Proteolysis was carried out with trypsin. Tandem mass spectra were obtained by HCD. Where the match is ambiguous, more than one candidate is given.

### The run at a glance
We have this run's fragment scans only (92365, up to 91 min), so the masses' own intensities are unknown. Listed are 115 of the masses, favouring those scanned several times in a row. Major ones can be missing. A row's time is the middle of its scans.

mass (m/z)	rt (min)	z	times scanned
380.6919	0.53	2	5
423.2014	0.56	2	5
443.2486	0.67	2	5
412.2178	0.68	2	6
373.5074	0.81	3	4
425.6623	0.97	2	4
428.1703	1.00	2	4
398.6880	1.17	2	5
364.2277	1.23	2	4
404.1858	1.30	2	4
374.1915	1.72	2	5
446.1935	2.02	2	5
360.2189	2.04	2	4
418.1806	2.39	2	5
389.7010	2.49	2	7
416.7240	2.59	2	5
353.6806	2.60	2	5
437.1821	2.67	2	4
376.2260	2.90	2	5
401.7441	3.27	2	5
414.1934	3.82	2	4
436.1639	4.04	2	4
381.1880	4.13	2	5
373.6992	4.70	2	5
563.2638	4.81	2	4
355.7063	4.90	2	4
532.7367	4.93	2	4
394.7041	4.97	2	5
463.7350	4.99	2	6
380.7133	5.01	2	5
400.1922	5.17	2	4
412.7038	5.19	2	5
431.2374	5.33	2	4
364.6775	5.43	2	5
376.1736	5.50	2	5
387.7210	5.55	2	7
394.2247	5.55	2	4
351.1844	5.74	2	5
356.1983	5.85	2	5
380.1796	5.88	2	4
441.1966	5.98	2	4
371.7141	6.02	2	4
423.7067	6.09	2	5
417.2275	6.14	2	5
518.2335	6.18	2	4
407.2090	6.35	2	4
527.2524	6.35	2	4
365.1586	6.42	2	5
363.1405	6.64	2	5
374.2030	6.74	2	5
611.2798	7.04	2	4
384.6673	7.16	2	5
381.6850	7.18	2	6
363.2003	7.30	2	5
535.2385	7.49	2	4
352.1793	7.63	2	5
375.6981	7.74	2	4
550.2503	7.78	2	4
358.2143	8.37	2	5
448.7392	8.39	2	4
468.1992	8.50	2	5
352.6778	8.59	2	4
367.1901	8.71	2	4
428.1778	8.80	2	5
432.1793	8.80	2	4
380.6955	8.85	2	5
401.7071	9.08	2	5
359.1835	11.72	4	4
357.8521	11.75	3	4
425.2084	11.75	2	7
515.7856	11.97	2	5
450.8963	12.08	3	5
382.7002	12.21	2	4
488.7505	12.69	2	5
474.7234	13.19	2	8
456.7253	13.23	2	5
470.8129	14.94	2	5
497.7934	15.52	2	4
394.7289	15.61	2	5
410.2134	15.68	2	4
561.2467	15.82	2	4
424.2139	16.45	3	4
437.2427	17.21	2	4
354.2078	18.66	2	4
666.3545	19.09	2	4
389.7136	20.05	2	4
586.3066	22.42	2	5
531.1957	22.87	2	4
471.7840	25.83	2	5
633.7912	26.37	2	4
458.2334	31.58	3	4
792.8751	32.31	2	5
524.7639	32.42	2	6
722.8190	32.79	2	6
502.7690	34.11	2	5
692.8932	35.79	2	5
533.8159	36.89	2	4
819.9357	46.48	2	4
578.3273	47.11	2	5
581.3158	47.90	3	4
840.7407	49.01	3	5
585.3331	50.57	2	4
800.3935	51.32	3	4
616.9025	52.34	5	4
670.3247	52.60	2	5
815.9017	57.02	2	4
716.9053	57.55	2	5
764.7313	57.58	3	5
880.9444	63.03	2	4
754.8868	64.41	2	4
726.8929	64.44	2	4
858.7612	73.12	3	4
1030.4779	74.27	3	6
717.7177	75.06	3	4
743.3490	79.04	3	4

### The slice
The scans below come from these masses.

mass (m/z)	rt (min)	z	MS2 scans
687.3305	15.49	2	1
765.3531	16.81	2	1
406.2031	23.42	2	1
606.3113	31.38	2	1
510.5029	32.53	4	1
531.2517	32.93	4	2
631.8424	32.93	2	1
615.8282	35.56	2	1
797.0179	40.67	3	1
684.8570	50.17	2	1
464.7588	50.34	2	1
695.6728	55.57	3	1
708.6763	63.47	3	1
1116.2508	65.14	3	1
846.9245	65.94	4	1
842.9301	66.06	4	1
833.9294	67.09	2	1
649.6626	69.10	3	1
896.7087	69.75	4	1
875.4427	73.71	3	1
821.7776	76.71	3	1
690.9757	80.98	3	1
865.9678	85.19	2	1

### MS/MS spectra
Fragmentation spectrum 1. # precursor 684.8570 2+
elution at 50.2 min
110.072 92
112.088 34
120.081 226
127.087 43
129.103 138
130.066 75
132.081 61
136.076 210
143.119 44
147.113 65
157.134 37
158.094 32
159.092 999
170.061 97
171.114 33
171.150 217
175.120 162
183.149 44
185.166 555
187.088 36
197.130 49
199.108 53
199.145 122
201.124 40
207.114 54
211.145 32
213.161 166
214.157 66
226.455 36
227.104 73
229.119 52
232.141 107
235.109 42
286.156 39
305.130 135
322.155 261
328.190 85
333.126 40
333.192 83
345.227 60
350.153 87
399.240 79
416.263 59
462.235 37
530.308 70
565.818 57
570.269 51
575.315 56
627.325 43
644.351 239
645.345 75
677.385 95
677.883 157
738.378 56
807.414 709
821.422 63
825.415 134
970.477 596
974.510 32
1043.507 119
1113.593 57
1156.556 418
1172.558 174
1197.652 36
Hits: {"LVWYYNNALGR": 0.98}
Marked peaks:
* 159.09 = immonium W
* 807.41 = y7
* 970.48 = y8
* 185.17 = a2
* 1156.56 = y9
* 322.16 = internal WY-28
* 644.35 = y6
* 136.08 = immonium Y
* 213.16 = b2
* 175.12 = y1
* 232.14 = y2
* 350.15 = internal WY
* 399.24 = b3
* 530.31 = y5
* 345.23 = y3
* 416.26 = y4
* 570.27 = y9-17(2+)
* 143.12 = internal LG-28
* 627.33 = y6-17
* 286.16 = internal VW
* 112.09 = immonium R-17
* 171.11 = internal LG
* 158.09 = y1-17

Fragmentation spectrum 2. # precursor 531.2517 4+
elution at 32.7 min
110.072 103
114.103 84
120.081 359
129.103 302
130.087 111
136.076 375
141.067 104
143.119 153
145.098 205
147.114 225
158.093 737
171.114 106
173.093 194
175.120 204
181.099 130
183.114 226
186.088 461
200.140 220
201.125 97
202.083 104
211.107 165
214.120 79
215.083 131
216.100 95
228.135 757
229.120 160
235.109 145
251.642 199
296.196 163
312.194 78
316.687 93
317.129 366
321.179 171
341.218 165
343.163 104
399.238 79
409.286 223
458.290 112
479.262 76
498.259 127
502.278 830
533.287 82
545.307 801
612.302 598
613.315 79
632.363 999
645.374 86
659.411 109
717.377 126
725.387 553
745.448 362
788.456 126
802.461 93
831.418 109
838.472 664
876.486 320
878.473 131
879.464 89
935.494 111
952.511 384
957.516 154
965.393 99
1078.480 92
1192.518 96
Hits: {"GGLDFTKDDENVNSQPVMR": 0.40, "something else": 0.60}
Marked peaks:
* 502.28 = y4
* 228.14 = b3
* 158.09 = y1-17
* 120.08 = immonium F
* 200.14 = a3
* 175.12 = y1
* 251.64 = y4(2+)
* 717.38 = y6
* 831.42 = y7
* 343.16 = b4
* 1192.52 = b11
* 1078.48 = b10
* 613.32 = y5-17

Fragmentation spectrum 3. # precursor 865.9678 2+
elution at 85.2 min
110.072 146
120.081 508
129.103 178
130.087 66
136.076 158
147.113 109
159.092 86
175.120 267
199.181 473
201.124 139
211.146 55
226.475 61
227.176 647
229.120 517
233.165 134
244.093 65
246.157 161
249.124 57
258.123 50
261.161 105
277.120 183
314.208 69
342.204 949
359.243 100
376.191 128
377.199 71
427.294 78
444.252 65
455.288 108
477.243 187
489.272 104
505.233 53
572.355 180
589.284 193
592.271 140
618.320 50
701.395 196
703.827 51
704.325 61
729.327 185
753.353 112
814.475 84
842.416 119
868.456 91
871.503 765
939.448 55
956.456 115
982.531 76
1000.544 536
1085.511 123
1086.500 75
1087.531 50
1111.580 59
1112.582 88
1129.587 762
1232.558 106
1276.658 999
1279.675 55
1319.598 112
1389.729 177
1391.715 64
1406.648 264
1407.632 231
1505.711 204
Hits: {"LDLLFEEGLENVIAR": 0.99}
Marked peaks:
* 1276.66 = y11
* 342.20 = b3
* 871.50 = y8
* 1129.59 = y10
* 227.18 = internal LL
* 1000.54 = y9
* 229.12 = b2
* 120.08 = immonium F
* 199.18 = internal LL-28
* 175.12 = y1
* 701.40 = y6
* 277.12 = internal FE
* 572.36 = y5
* 1389.73 = y12
* 246.16 = y2
* 201.12 = a2
* 233.17 = internal LF-28
* 455.29 = b4
* 261.16 = internal LF
* 489.27 = internal DLLF
* 359.24 = y3
* 814.48 = y7
* 427.29 = a4
* 982.53 = y9-18
* 314.21 = a3
* 244.09 = internal EN
* 1111.58 = y10-18
* 249.12 = internal FE-28

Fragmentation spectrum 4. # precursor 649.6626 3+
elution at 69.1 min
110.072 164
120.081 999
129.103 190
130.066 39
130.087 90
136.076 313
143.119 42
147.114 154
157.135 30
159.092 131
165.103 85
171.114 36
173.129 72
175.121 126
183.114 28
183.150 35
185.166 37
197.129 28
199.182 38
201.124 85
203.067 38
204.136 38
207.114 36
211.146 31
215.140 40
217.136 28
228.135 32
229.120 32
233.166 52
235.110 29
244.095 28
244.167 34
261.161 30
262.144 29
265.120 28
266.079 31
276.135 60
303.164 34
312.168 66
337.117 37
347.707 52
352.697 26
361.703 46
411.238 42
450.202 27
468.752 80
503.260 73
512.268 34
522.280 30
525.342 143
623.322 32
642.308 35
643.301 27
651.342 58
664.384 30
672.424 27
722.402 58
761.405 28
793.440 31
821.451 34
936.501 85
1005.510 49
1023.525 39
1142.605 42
Hits: {"FQDPSHWLTYFPPLAK": 0.80, "something else": 0.20}
Marked peaks:
* 120.08 = immonium F
* 136.08 = immonium Y
* 129.10 = y1-18
* 110.07 = immonium H
* 147.11 = y1
* 525.34 = y5
* 159.09 = immonium W
* 130.09 = y1-17
* 936.50 = y8
* 201.12 = y2-17
* 276.14 = b2
* 215.14 = internal LT
* 183.15 = internal PL-28
* 211.15 = internal PL
* 197.13 = internal LT-18
* 244.10 = internal QD
* 265.12 = internal TY

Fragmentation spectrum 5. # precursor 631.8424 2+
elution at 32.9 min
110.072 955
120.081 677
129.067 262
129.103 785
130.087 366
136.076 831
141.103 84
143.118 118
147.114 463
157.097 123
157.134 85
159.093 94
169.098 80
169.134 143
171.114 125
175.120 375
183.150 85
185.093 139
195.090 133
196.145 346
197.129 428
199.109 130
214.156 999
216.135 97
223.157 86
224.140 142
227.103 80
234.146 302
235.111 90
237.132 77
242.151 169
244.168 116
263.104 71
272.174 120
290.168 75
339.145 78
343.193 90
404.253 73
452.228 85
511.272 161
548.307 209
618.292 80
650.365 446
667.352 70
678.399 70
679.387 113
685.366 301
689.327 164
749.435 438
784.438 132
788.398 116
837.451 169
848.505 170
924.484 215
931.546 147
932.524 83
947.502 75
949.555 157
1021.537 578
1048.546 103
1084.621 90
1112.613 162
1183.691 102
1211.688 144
Hits: {"QIPSSAFQAVSK": 0.99}
Marked peaks:
* 214.16 = a2
* 129.10 = y1-18
* 120.08 = immonium F
* 1021.54 = y10
* 147.11 = y1
* 130.09 = y1-17
* 234.15 = y2
* 924.48 = y9
* 242.15 = b2
* 837.45 = y8
* 511.27 = y10(2+)
* 224.14 = b2-18
* 679.39 = y6
* 216.14 = y2-18
* 618.29 = internal PSSAFQ
* 404.25 = y4
Probable co-eluting peptide: APIRPDVVTYVHSNISK, 3+, precursor 632.68. Ions: b2 169.10, y5 548.31, b6 650.37, y6 685.37, b7 749.44, y7 784.44, b8 848.51, y8 947.50, b9 949.56, y9 1048.55, b10 1112.61, b11 1211.69

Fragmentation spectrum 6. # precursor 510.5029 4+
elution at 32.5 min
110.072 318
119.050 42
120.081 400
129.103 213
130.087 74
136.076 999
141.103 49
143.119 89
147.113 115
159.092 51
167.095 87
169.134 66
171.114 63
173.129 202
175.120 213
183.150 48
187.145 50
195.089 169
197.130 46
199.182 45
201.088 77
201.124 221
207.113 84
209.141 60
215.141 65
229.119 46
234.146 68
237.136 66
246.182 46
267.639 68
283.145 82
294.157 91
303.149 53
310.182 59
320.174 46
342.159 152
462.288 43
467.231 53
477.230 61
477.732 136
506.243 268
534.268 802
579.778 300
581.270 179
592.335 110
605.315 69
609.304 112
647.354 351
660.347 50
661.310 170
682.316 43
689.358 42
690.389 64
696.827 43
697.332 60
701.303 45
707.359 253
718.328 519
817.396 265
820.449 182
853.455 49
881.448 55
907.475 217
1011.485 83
Hits: {"YRVDIAYFGHVHNYER": 0.99}
Marked peaks:
* 136.08 = immonium Y
* 534.27 = b4
* 718.33 = y5
* 120.08 = immonium F
* 647.35 = b5
* 110.07 = immonium H
* 579.78 = y9(2+)
* 506.24 = y8(2+)
* 817.40 = y6
* 175.12 = y1
* 581.27 = y4
* 661.31 = y10(2+)
* 195.09 = internal GH
* 342.16 = internal FGH
* 477.73 = y7(2+)
* 294.16 = internal GHV
* 167.10 = internal GH-28
* 1011.49 = y8
* 267.64 = b4(2+)
* 237.14 = internal HV
* 697.33 = y11(2+) isotope
* 209.14 = internal HV-28
* 881.45 = b7
* 467.23 = y3
* 303.15 = b2-17
* 853.46 = a7
* 320.17 = b2
* 229.12 = internal DI
* 701.30 = y5-17
* 696.83 = y11(2+)
Probable co-eluting peptide: LSIDSSALSK, 2+, precursor 510.78. Ions: y1 147.11, b2 201.12, y2 234.15, y6 592.34, y7 707.36, y8 820.45, y9 907.48

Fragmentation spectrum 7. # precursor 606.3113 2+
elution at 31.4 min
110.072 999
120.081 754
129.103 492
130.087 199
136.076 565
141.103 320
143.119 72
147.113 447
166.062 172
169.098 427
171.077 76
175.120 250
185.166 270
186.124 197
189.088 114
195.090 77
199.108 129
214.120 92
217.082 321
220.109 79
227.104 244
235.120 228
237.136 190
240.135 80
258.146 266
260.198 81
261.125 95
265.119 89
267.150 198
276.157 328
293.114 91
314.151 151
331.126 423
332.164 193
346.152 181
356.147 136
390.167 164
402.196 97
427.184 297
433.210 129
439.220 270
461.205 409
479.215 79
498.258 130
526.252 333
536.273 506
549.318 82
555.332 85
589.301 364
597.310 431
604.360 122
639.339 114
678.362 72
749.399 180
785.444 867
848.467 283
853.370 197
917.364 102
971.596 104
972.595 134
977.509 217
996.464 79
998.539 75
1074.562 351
Hits: {"HPEVAQ(deam)FLGGR": 0.99}
Marked peaks:
* 110.07 = immonium H
* 120.08 = immonium F
* 597.31 = p-18(2+)
* 1074.56 = y10
* 526.25 = internal PEVAQ(deam)
* 848.47 = y8
* 175.12 = y1
* 235.12 = b2
* 977.51 = y9
* 332.16 = b6(2+)
* 346.15 = b3-18
* 749.40 = y7
* 549.32 = y5
* 678.36 = y6

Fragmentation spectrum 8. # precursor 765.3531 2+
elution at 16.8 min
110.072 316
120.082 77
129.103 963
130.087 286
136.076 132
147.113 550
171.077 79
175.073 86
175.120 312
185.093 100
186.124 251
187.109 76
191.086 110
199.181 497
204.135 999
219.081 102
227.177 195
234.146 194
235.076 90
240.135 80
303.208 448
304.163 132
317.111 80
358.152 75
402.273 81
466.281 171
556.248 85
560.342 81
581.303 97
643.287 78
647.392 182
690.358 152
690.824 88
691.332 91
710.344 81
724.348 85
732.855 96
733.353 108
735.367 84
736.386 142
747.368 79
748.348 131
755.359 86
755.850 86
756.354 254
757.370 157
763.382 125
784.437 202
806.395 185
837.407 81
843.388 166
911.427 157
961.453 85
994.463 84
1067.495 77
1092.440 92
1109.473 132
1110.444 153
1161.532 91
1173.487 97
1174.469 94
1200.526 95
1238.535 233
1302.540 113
Hits: {"LLEDM(ox)SNEDYRK with an M+1 precursor": 0.99}
Marked peaks:
* 129.10 = y1-18
* 147.11 = y1
* 199.18 = a2
* 303.21 = y2
* 130.09 = y1-17
* 756.35 = p-18(2+) isotope
* 1238.54 = y10-64
* 227.18 = b2
* 806.40 = y6-18
* 466.28 = y3
* 911.43 = y7
* 136.08 = immonium Y
* 1302.54 = y10
* 733.35 = p-64(2+) isotope
* 581.30 = y4
* 1173.49 = y9
* 732.86 = p-64(2+)
* 755.36 = b7-64
* 755.85 = p-18(2+)
* 994.46 = y8-64
* 710.34 = y5

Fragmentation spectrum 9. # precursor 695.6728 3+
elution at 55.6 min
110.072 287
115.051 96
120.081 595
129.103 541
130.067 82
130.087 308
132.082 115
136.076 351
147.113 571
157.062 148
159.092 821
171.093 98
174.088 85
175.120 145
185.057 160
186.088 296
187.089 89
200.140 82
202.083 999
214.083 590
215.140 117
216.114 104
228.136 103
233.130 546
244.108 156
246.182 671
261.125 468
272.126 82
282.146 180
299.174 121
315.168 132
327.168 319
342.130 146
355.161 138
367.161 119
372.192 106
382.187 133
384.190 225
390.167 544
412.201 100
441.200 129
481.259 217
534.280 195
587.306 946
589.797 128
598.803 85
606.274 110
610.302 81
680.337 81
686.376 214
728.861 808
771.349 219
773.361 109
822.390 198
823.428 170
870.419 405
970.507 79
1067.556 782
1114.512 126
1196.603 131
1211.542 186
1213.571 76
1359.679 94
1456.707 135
Hits: no reliable match

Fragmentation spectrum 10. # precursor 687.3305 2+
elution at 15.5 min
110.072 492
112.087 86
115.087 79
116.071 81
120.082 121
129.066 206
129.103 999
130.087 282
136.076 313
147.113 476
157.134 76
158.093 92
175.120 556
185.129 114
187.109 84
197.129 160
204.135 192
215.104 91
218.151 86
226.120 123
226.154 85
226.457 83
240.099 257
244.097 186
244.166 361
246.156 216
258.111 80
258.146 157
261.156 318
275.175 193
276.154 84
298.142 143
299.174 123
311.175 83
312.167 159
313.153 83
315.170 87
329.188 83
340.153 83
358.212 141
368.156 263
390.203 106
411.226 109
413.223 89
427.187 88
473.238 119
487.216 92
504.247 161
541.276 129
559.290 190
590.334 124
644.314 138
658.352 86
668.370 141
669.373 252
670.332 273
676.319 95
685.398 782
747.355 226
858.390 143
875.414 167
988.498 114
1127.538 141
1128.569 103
Hits: {"EQQIQAEEAAEK": 0.99}
Marked peaks:
* 129.10 = y1-18
* 147.11 = y1
* 130.09 = y1-17
* 368.16 = b3-18
* 240.10 = b2-18
* 747.36 = y7
* 875.41 = y8
* 258.15 = y2-18
* 858.39 = y8-17
* 988.50 = y9
* 676.32 = y6
* 276.15 = y2
* 258.11 = b2

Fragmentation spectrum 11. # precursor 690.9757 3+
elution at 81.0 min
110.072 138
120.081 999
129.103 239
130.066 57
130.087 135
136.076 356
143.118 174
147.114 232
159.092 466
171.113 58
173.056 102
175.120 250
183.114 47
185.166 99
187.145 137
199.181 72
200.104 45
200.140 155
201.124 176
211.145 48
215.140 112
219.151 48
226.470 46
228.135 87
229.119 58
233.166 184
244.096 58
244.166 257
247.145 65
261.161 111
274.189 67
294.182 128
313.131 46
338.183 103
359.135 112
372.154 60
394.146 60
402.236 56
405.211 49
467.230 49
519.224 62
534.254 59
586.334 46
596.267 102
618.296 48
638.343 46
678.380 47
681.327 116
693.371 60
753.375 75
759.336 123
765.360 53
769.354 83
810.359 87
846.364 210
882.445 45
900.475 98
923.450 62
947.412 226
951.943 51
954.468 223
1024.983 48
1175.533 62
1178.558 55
Hits: {"DGAQFVFMDLTSYEEYR": 0.99}
Marked peaks:
* 120.08 = immonium F
* 136.08 = immonium Y
* 175.12 = y1
* 947.41 = y7
* 846.36 = y6
* 759.34 = y5
* 338.18 = y2
* 596.27 = y4
* 173.06 = b2
* 519.22 = b5
* 1175.53 = y9
* 394.15 = internal FMD
* 372.15 = b4
* 244.10 = b3
* 765.36 = b7
* 467.23 = y3
* 618.30 = b6

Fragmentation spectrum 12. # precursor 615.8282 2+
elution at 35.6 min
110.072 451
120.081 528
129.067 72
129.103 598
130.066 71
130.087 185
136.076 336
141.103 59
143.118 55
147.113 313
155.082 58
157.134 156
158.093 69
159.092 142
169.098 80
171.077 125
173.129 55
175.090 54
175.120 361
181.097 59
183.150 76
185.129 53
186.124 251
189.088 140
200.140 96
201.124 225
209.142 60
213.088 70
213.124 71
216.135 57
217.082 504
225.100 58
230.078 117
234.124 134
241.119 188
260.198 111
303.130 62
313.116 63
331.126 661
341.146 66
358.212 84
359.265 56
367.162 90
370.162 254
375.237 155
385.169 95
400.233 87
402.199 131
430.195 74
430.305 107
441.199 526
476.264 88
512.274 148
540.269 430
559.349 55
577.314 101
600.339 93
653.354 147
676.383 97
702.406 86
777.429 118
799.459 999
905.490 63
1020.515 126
Hits: {"LPDQTVTPGFR": 0.90}
Marked peaks:
* 120.08 = immonium F
* 175.12 = y1
* 1020.52 = y9
* 777.43 = y7
* 577.31 = y5
* 676.38 = y6
* 476.26 = y4
* 183.15 = a2
* 158.09 = y1-17
* 905.49 = y8

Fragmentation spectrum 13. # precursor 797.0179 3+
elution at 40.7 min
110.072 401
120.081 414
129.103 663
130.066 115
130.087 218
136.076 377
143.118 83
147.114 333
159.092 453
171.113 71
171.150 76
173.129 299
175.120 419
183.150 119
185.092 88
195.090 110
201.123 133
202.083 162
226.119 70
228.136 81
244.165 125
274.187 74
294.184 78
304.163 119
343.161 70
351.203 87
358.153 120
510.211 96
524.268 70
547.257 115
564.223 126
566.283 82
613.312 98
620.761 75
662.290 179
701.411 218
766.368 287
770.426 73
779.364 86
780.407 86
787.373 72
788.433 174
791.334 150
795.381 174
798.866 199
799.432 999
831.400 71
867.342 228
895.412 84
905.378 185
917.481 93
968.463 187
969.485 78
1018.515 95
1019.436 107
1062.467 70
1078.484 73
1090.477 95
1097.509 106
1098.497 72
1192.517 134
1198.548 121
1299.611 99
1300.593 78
Hits: {"RGDFADENNATTESDIEETFK": 0.99}
Marked peaks:
* 129.10 = y1-18
* 120.08 = immonium F
* 147.11 = y1
* 130.09 = y1-17
* 968.46 = y8
* 905.38 = b8
* 662.29 = b6
* 791.33 = b7
* 1198.55 = y10
* 547.26 = b5
* 1019.44 = b9
* 1097.51 = y9
* 1299.61 = y11
* 510.21 = b9(2+)
* 294.18 = y2
* 524.27 = y4

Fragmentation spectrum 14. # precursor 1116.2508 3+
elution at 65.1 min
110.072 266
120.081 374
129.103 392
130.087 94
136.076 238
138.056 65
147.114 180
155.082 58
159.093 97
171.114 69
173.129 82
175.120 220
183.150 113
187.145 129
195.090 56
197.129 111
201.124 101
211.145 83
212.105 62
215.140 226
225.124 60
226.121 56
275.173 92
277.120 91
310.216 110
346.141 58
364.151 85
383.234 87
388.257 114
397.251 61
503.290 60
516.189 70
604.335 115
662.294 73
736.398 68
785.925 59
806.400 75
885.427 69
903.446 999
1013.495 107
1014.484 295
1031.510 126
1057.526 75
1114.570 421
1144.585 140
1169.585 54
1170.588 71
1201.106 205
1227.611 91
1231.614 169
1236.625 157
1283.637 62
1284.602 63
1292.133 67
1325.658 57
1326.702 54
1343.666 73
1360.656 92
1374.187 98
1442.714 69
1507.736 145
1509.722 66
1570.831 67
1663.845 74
Hits: {"ITLSVTQSKPETGEVIGVFESIQPSDTDLGAK": 0.99}
Marked peaks:
* 903.45 = y9
* 129.10 = y1-18
* 120.08 = immonium F
* 1014.48 = y10-17
* 215.14 = b2
* 147.11 = y1
* 1231.61 = y12
* 1507.74 = y14
* 1144.59 = y11
* 187.15 = a2
* 1031.51 = y10
* 604.34 = y6
* 388.26 = y4
* 197.13 = b2-18
* 310.22 = b3-18
* 1013.50 = y10-18
* 201.12 = y2-17
* 130.09 = y1-17
* 275.17 = y3
* 1360.66 = y13
* 277.12 = internal FE
* 364.15 = internal FES
* 806.40 = y8
* 1663.85 = y16
* 1343.67 = y13-17
* 885.43 = y9-18
* 171.11 = internal IG
* 736.40 = b14(2+)
* 1570.83 = b15
* 397.25 = b4-18
* 503.29 = y5
* 785.93 = b15(2+)
* 346.14 = internal FES-18
* 226.12 = internal QP

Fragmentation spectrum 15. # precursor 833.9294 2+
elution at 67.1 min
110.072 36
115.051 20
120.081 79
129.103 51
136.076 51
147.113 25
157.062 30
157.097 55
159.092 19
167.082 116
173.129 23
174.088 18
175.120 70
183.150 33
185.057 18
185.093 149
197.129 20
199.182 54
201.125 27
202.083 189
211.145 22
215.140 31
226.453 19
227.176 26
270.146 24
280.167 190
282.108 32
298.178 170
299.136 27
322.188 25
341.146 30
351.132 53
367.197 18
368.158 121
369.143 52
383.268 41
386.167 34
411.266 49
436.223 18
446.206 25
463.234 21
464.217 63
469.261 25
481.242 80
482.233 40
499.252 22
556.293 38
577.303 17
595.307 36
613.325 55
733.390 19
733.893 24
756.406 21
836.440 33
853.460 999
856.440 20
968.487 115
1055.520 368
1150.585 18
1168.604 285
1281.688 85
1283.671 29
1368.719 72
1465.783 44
Hits: {"SNPSILSDPSLSFFR": 0.99}
Marked peaks:
* 853.46 = y7
* 1055.52 = y9
* 1168.60 = y10
* 280.17 = internal PSI-18
* 202.08 = b2
* 298.18 = internal PSI
* 185.09 = internal PS
* 368.16 = b4-18
* 167.08 = internal PS-18
* 968.49 = y8
* 1281.69 = y11
* 481.24 = b5-18
* 120.08 = immonium F
* 1368.72 = y12
* 175.12 = y1
* 613.33 = internal PSILSD
* 157.10 = internal PS-28
* 199.18 = internal IL-28
* 369.14 = b4-17
* 1465.78 = y13
* 556.29 = y4
* 595.31 = b6-17
* 386.17 = b4
* 836.44 = y7-17
* 282.11 = b3-17
* 201.13 = internal SI
* 299.14 = b3
* 227.18 = internal IL
* 469.26 = y3
* 322.19 = y2
* 733.89 = y13(2+) isotope
* 173.13 = internal SI-28
* 499.25 = b5
* 756.41 = y6
* 733.39 = y13(2+)
* 174.09 = a2
* 1150.59 = y10-18
* 185.06 = b2-17

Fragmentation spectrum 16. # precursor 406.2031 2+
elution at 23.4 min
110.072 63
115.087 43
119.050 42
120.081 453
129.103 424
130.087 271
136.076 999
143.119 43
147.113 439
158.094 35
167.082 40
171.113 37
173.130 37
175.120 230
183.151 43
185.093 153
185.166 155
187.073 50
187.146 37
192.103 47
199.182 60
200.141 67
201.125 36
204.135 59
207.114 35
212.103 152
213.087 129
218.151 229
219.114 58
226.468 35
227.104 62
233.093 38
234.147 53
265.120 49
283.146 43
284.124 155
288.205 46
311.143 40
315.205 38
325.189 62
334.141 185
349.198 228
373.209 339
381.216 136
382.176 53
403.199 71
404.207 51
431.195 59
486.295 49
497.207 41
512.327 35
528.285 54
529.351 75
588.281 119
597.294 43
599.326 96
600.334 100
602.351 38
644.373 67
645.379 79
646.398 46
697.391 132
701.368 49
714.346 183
Hits: {"PDAFYAK": 0.99}
Marked peaks:
* 136.08 = immonium Y
* 120.08 = immonium F
* 147.11 = y1
* 129.10 = y1-18
* 130.09 = y1-17
* 218.15 = y2
* 334.14 = internal DAF
* 714.35 = y6
* 284.12 = b3
* 185.09 = a2
* 381.22 = y3
* 213.09 = b2
* 599.33 = y5
* 403.20 = a4
* 200.14 = y2-18
* 431.20 = b4
* 219.11 = internal AF
* 528.29 = y4
* 382.18 = internal AFY
* 187.07 = internal DA
* 497.21 = internal DAFY
* 201.13 = y2-17

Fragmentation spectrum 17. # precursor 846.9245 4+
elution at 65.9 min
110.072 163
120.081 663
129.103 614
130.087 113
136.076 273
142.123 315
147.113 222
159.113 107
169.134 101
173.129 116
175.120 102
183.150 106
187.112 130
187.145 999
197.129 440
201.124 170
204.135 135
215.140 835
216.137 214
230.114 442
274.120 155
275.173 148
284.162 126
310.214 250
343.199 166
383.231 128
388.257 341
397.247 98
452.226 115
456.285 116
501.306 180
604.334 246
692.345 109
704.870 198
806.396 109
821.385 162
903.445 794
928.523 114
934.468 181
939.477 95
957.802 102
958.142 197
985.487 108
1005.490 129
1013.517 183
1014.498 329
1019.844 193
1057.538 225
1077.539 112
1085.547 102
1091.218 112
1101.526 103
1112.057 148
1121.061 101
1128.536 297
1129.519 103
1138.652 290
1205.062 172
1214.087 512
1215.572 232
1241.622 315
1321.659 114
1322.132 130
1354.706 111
Hits: {"ITLSVTQSKPETGEVIGVFESIQPSDTDLGAK, carrying a potassium ion in place of a proton (+37.956 Da) at an undetermined site": 0.40, "something else": 0.60}
Marked peaks:
* 187.15 = a2
* 215.14 = b2
* 903.45 = y9
* 120.08 = immonium F
* 129.10 = y1-18
* 1214.09 = y23(2+)
* 230.11 = internal TQ
* 197.13 = b2-18
* 388.26 = y4
* 1241.62 = b23(2+)
* 310.21 = b3-18
* 604.33 = y6
* 1057.54 = y30(3+)
* 147.11 = y1
* 216.14 = internal SK
* 958.14 = y27(3+) isotope
* 1019.84 = y29(3+)
* 1205.06 = y23-18(2+)
* 201.12 = y2-17
* 1112.06 = b21-18(2+)
* 275.17 = y3
* 452.23 = y9(2+)
* 1321.66 = y25(2+)
* 130.09 = y1-17
* 1077.54 = b20(2+)
* 1091.22 = y31(3+)
* 806.40 = y8
* 957.80 = y27(3+)
* 1121.06 = b21(2+)
* 397.25 = b4-18

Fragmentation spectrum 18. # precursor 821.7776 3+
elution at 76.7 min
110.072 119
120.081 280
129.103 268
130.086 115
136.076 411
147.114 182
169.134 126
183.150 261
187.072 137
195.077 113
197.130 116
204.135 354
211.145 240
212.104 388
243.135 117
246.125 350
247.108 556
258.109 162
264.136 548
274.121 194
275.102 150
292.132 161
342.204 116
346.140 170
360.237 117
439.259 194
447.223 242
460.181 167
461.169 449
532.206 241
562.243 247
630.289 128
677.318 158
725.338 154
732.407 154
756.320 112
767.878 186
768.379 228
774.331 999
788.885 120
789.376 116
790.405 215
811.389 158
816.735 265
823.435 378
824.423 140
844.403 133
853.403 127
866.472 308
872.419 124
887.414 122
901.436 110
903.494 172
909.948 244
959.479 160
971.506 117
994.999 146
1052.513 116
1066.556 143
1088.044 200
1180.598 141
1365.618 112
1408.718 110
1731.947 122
Hits: {"NPNPVPIPLIDINYLIDSDGRK": 0.90}
Marked peaks:
* 136.08 = immonium Y
* 212.10 = b2
* 866.47 = y15(2+)
* 129.10 = y1-18
* 790.41 = y7
* 439.26 = internal PLID
* 147.11 = y1
* 903.49 = y8
* 677.32 = y6
* 732.41 = b7
* 1066.56 = y9
* 1180.60 = y10
* 1731.95 = y15
* 360.24 = y3
* 342.20 = internal LID
* 130.09 = y1-17
* 195.08 = b2-17
* 1408.72 = y12

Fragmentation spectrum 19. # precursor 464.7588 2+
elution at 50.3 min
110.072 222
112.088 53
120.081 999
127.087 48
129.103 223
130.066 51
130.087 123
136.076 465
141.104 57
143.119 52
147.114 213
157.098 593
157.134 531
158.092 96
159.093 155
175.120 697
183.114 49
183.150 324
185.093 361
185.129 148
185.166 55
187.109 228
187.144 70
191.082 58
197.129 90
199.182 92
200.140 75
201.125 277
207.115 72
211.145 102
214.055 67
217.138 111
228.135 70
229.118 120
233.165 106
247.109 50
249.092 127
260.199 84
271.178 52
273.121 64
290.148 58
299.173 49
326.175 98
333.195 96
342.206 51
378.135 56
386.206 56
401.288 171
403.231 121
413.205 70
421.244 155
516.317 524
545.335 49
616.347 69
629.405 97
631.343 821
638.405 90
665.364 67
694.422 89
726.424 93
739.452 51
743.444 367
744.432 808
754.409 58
Hits: {"SPLDILDR": 0.50, "SPLDLLDR": 0.50}
The sequence fits with Ile and with Leu.
Marked peaks, taking the likeliest candidate:
* 631.34 = y5
* 744.43 = y6
* 175.12 = y1
* 157.10 = a2
* 516.32 = y4
* 185.09 = b2
* 421.24 = y7(2+)
* 403.23 = y3
* 326.18 = internal PLD
* 158.09 = y1-17
* 726.42 = y6-18
* 413.21 = b4
* 273.12 = y2-17
* 754.41 = b7
* 290.15 = y2
* 386.21 = y3-17
* 112.09 = immonium R-17
* 342.21 = internal LDI

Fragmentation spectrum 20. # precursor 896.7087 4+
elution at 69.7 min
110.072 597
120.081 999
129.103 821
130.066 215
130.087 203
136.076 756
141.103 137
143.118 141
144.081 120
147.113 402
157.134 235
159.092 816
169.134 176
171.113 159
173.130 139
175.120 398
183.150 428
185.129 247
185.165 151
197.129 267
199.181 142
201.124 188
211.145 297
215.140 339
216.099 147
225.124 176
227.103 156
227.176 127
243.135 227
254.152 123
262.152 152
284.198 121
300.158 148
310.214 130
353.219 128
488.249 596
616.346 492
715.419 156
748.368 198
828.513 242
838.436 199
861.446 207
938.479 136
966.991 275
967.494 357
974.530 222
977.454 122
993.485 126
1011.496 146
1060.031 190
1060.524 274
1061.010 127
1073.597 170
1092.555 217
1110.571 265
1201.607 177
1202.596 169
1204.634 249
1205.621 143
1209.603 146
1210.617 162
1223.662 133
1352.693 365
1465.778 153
Hits: {"AIVVGDHTMSVLEIWGAEYQEQDAILVKPESR": 0.90}
Marked peaks:
* 159.09 = immonium W
* 136.08 = immonium Y
* 110.07 = immonium H
* 488.25 = y4
* 616.35 = y5
* 175.12 = y1
* 1352.69 = b13
* 967.49 = y17(2+) isotope
* 215.14 = internal LE-28
* 966.99 = y17(2+)
* 1060.52 = y18(2+) isotope
* 1110.57 = b11
* 185.13 = b2
* 157.13 = a2
* 243.14 = internal LE
* 1092.56 = b11-18
* 838.44 = y14(2+)
* 1060.03 = y18(2+)
* 225.12 = internal LE-18
* 227.10 = internal PE
* 715.42 = y6
* 1465.78 = b14
* 262.15 = y2
* 300.16 = internal DAI
* 1011.50 = b10
* 199.18 = internal IL-28
* 938.48 = y16(2+)
* 1223.66 = b12
* 227.18 = internal IL
* 993.49 = b10-18
* 284.20 = b3

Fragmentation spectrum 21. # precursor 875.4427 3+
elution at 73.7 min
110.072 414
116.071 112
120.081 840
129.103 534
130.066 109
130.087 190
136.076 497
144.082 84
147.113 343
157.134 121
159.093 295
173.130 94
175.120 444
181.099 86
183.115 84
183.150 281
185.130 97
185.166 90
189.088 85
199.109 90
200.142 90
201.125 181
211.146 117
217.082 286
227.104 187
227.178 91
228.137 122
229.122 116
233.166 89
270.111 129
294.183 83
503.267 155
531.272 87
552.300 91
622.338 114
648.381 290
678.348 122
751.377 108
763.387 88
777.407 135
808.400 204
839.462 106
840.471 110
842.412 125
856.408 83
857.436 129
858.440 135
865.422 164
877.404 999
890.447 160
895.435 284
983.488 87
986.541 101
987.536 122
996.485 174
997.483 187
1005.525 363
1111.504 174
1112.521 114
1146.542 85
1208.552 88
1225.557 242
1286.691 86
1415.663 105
Hits: {"FFVHFVLDPIAINDTSGEASFAAR": 0.99}
Marked peaks:
* 877.40 = y9-18
* 120.08 = immonium F
* 175.12 = y1
* 110.07 = immonium H
* 1005.53 = b8
* 217.08 = internal DT
* 895.44 = y9
* 183.15 = internal PI-28
* 1225.56 = y12
* 808.40 = y8
* 997.48 = y10 isotope
* 201.13 = internal LD-28
* 996.49 = y10
* 1111.50 = y11
* 503.27 = b8(2+)
* 777.41 = b6
* 678.35 = b5
* 228.14 = internal IN
* 157.13 = internal IA-28
* 211.15 = internal PI
* 229.12 = internal LD
* 622.34 = y6
* 751.38 = y7
* 185.13 = internal IA
* 200.14 = internal IN-28
* 531.27 = b4
* 1286.69 = b11
* 189.09 = internal TS

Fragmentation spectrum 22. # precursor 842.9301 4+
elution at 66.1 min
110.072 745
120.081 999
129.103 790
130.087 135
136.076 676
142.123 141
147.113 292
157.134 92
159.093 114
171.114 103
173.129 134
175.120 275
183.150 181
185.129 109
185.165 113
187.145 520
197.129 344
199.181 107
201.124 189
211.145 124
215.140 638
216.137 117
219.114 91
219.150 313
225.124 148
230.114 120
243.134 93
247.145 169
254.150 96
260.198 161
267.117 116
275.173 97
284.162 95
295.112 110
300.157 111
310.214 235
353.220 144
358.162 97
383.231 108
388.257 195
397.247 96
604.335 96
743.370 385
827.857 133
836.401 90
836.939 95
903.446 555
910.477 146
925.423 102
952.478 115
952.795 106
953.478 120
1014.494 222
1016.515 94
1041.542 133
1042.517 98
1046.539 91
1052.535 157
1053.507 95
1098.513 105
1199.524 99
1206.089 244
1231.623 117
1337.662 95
Hits: {"ITLSVTQSKPETGEVIGVFESIQPSDTDLGAK, carrying a sodium ion in place of a proton (+21.982 Da) at an undetermined site": 0.40, "something else": 0.60}
Marked peaks:
* 120.08 = immonium F
* 129.10 = y1-18
* 215.14 = b2
* 903.45 = y9
* 187.15 = a2
* 197.13 = b2-18
* 147.11 = y1
* 1206.09 = y23(2+)
* 310.21 = b3-18
* 388.26 = y4
* 201.12 = y2-17
* 130.09 = y1-17
* 1231.62 = y12
* 952.48 = y27(3+)
* 1042.52 = y20(2+)
* 275.17 = y3
* 397.25 = b4-18
* 604.34 = y6

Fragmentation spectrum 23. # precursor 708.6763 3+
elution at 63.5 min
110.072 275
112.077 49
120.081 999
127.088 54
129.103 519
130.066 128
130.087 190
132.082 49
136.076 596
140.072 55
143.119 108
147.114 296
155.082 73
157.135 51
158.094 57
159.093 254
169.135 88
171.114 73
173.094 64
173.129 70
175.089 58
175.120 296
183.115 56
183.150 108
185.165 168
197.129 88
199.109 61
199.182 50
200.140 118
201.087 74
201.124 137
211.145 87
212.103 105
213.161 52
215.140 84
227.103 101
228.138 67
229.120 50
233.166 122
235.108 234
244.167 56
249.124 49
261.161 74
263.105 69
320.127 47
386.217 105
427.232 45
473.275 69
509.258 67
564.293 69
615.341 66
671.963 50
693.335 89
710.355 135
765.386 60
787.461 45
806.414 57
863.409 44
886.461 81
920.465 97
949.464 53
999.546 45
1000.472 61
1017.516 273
Hits: {"NLQAYN(deam)GTLMPNIEQNFR": 0.85, "something else": 0.15}
Marked peaks:
* 120.08 = immonium F
* 136.08 = immonium Y
* 175.12 = y1
* 1017.52 = y8
* 710.36 = y12(2+)
* 200.14 = a2
* 920.47 = y7
* 693.34 = y5
* 564.29 = y4
* 228.14 = b2
* 509.26 = y8(2+)
* 806.41 = y6
* 158.09 = y1-17
* 427.23 = b4

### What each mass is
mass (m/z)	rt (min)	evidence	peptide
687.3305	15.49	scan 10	EQQIQAEEAAEK
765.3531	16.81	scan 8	LLEDM(ox)SNEDYRK with an M+1 precursor
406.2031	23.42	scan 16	PDAFYAK
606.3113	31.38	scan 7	HPEVAQ(deam)FLGGR
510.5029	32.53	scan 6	YRVDIAYFGHVHNYER
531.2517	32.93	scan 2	GGLDFTKDDENVNSQPVMR (only a guess)
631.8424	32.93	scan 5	QIPSSAFQAVSK
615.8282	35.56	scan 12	LPDQTVTPGFR
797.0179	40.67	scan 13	RGDFADENNATTESDIEETFK
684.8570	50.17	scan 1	LVWYYNNALGR
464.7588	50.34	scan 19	SPLDILDR (I or L uncertain)
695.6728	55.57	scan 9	unlabelled
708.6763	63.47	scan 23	NLQAYN(deam)GTLMPNIEQNFR
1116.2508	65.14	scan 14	ITLSVTQSKPETGEVIGVFESIQPSDTDLGAK
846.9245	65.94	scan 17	ITLSVTQSKPETGEVIGVFESIQPSDTDLGAK with a potassium ion in place of a proton (+37.956 Da); the site is not settled (only a guess)
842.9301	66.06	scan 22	ITLSVTQSKPETGEVIGVFESIQPSDTDLGAK with a sodium ion in place of a proton (+21.982 Da); the site is not settled (only a guess)
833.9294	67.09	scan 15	SNPSILSDPSLSFFR
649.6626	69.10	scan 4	FQDPSHWLTYFPPLAK (uncertain)
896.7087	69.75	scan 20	AIVVGDHTMSVLEIWGAEYQEQDAILVKPESR
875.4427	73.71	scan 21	FFVHFVLDPIAINDTSGEASFAAR
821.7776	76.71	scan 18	NPNPVPIPLIDINYLIDSDGRK
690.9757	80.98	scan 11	DGAQFVFMDLTSYEEYR
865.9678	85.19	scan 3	LDLLFEEGLENVIAR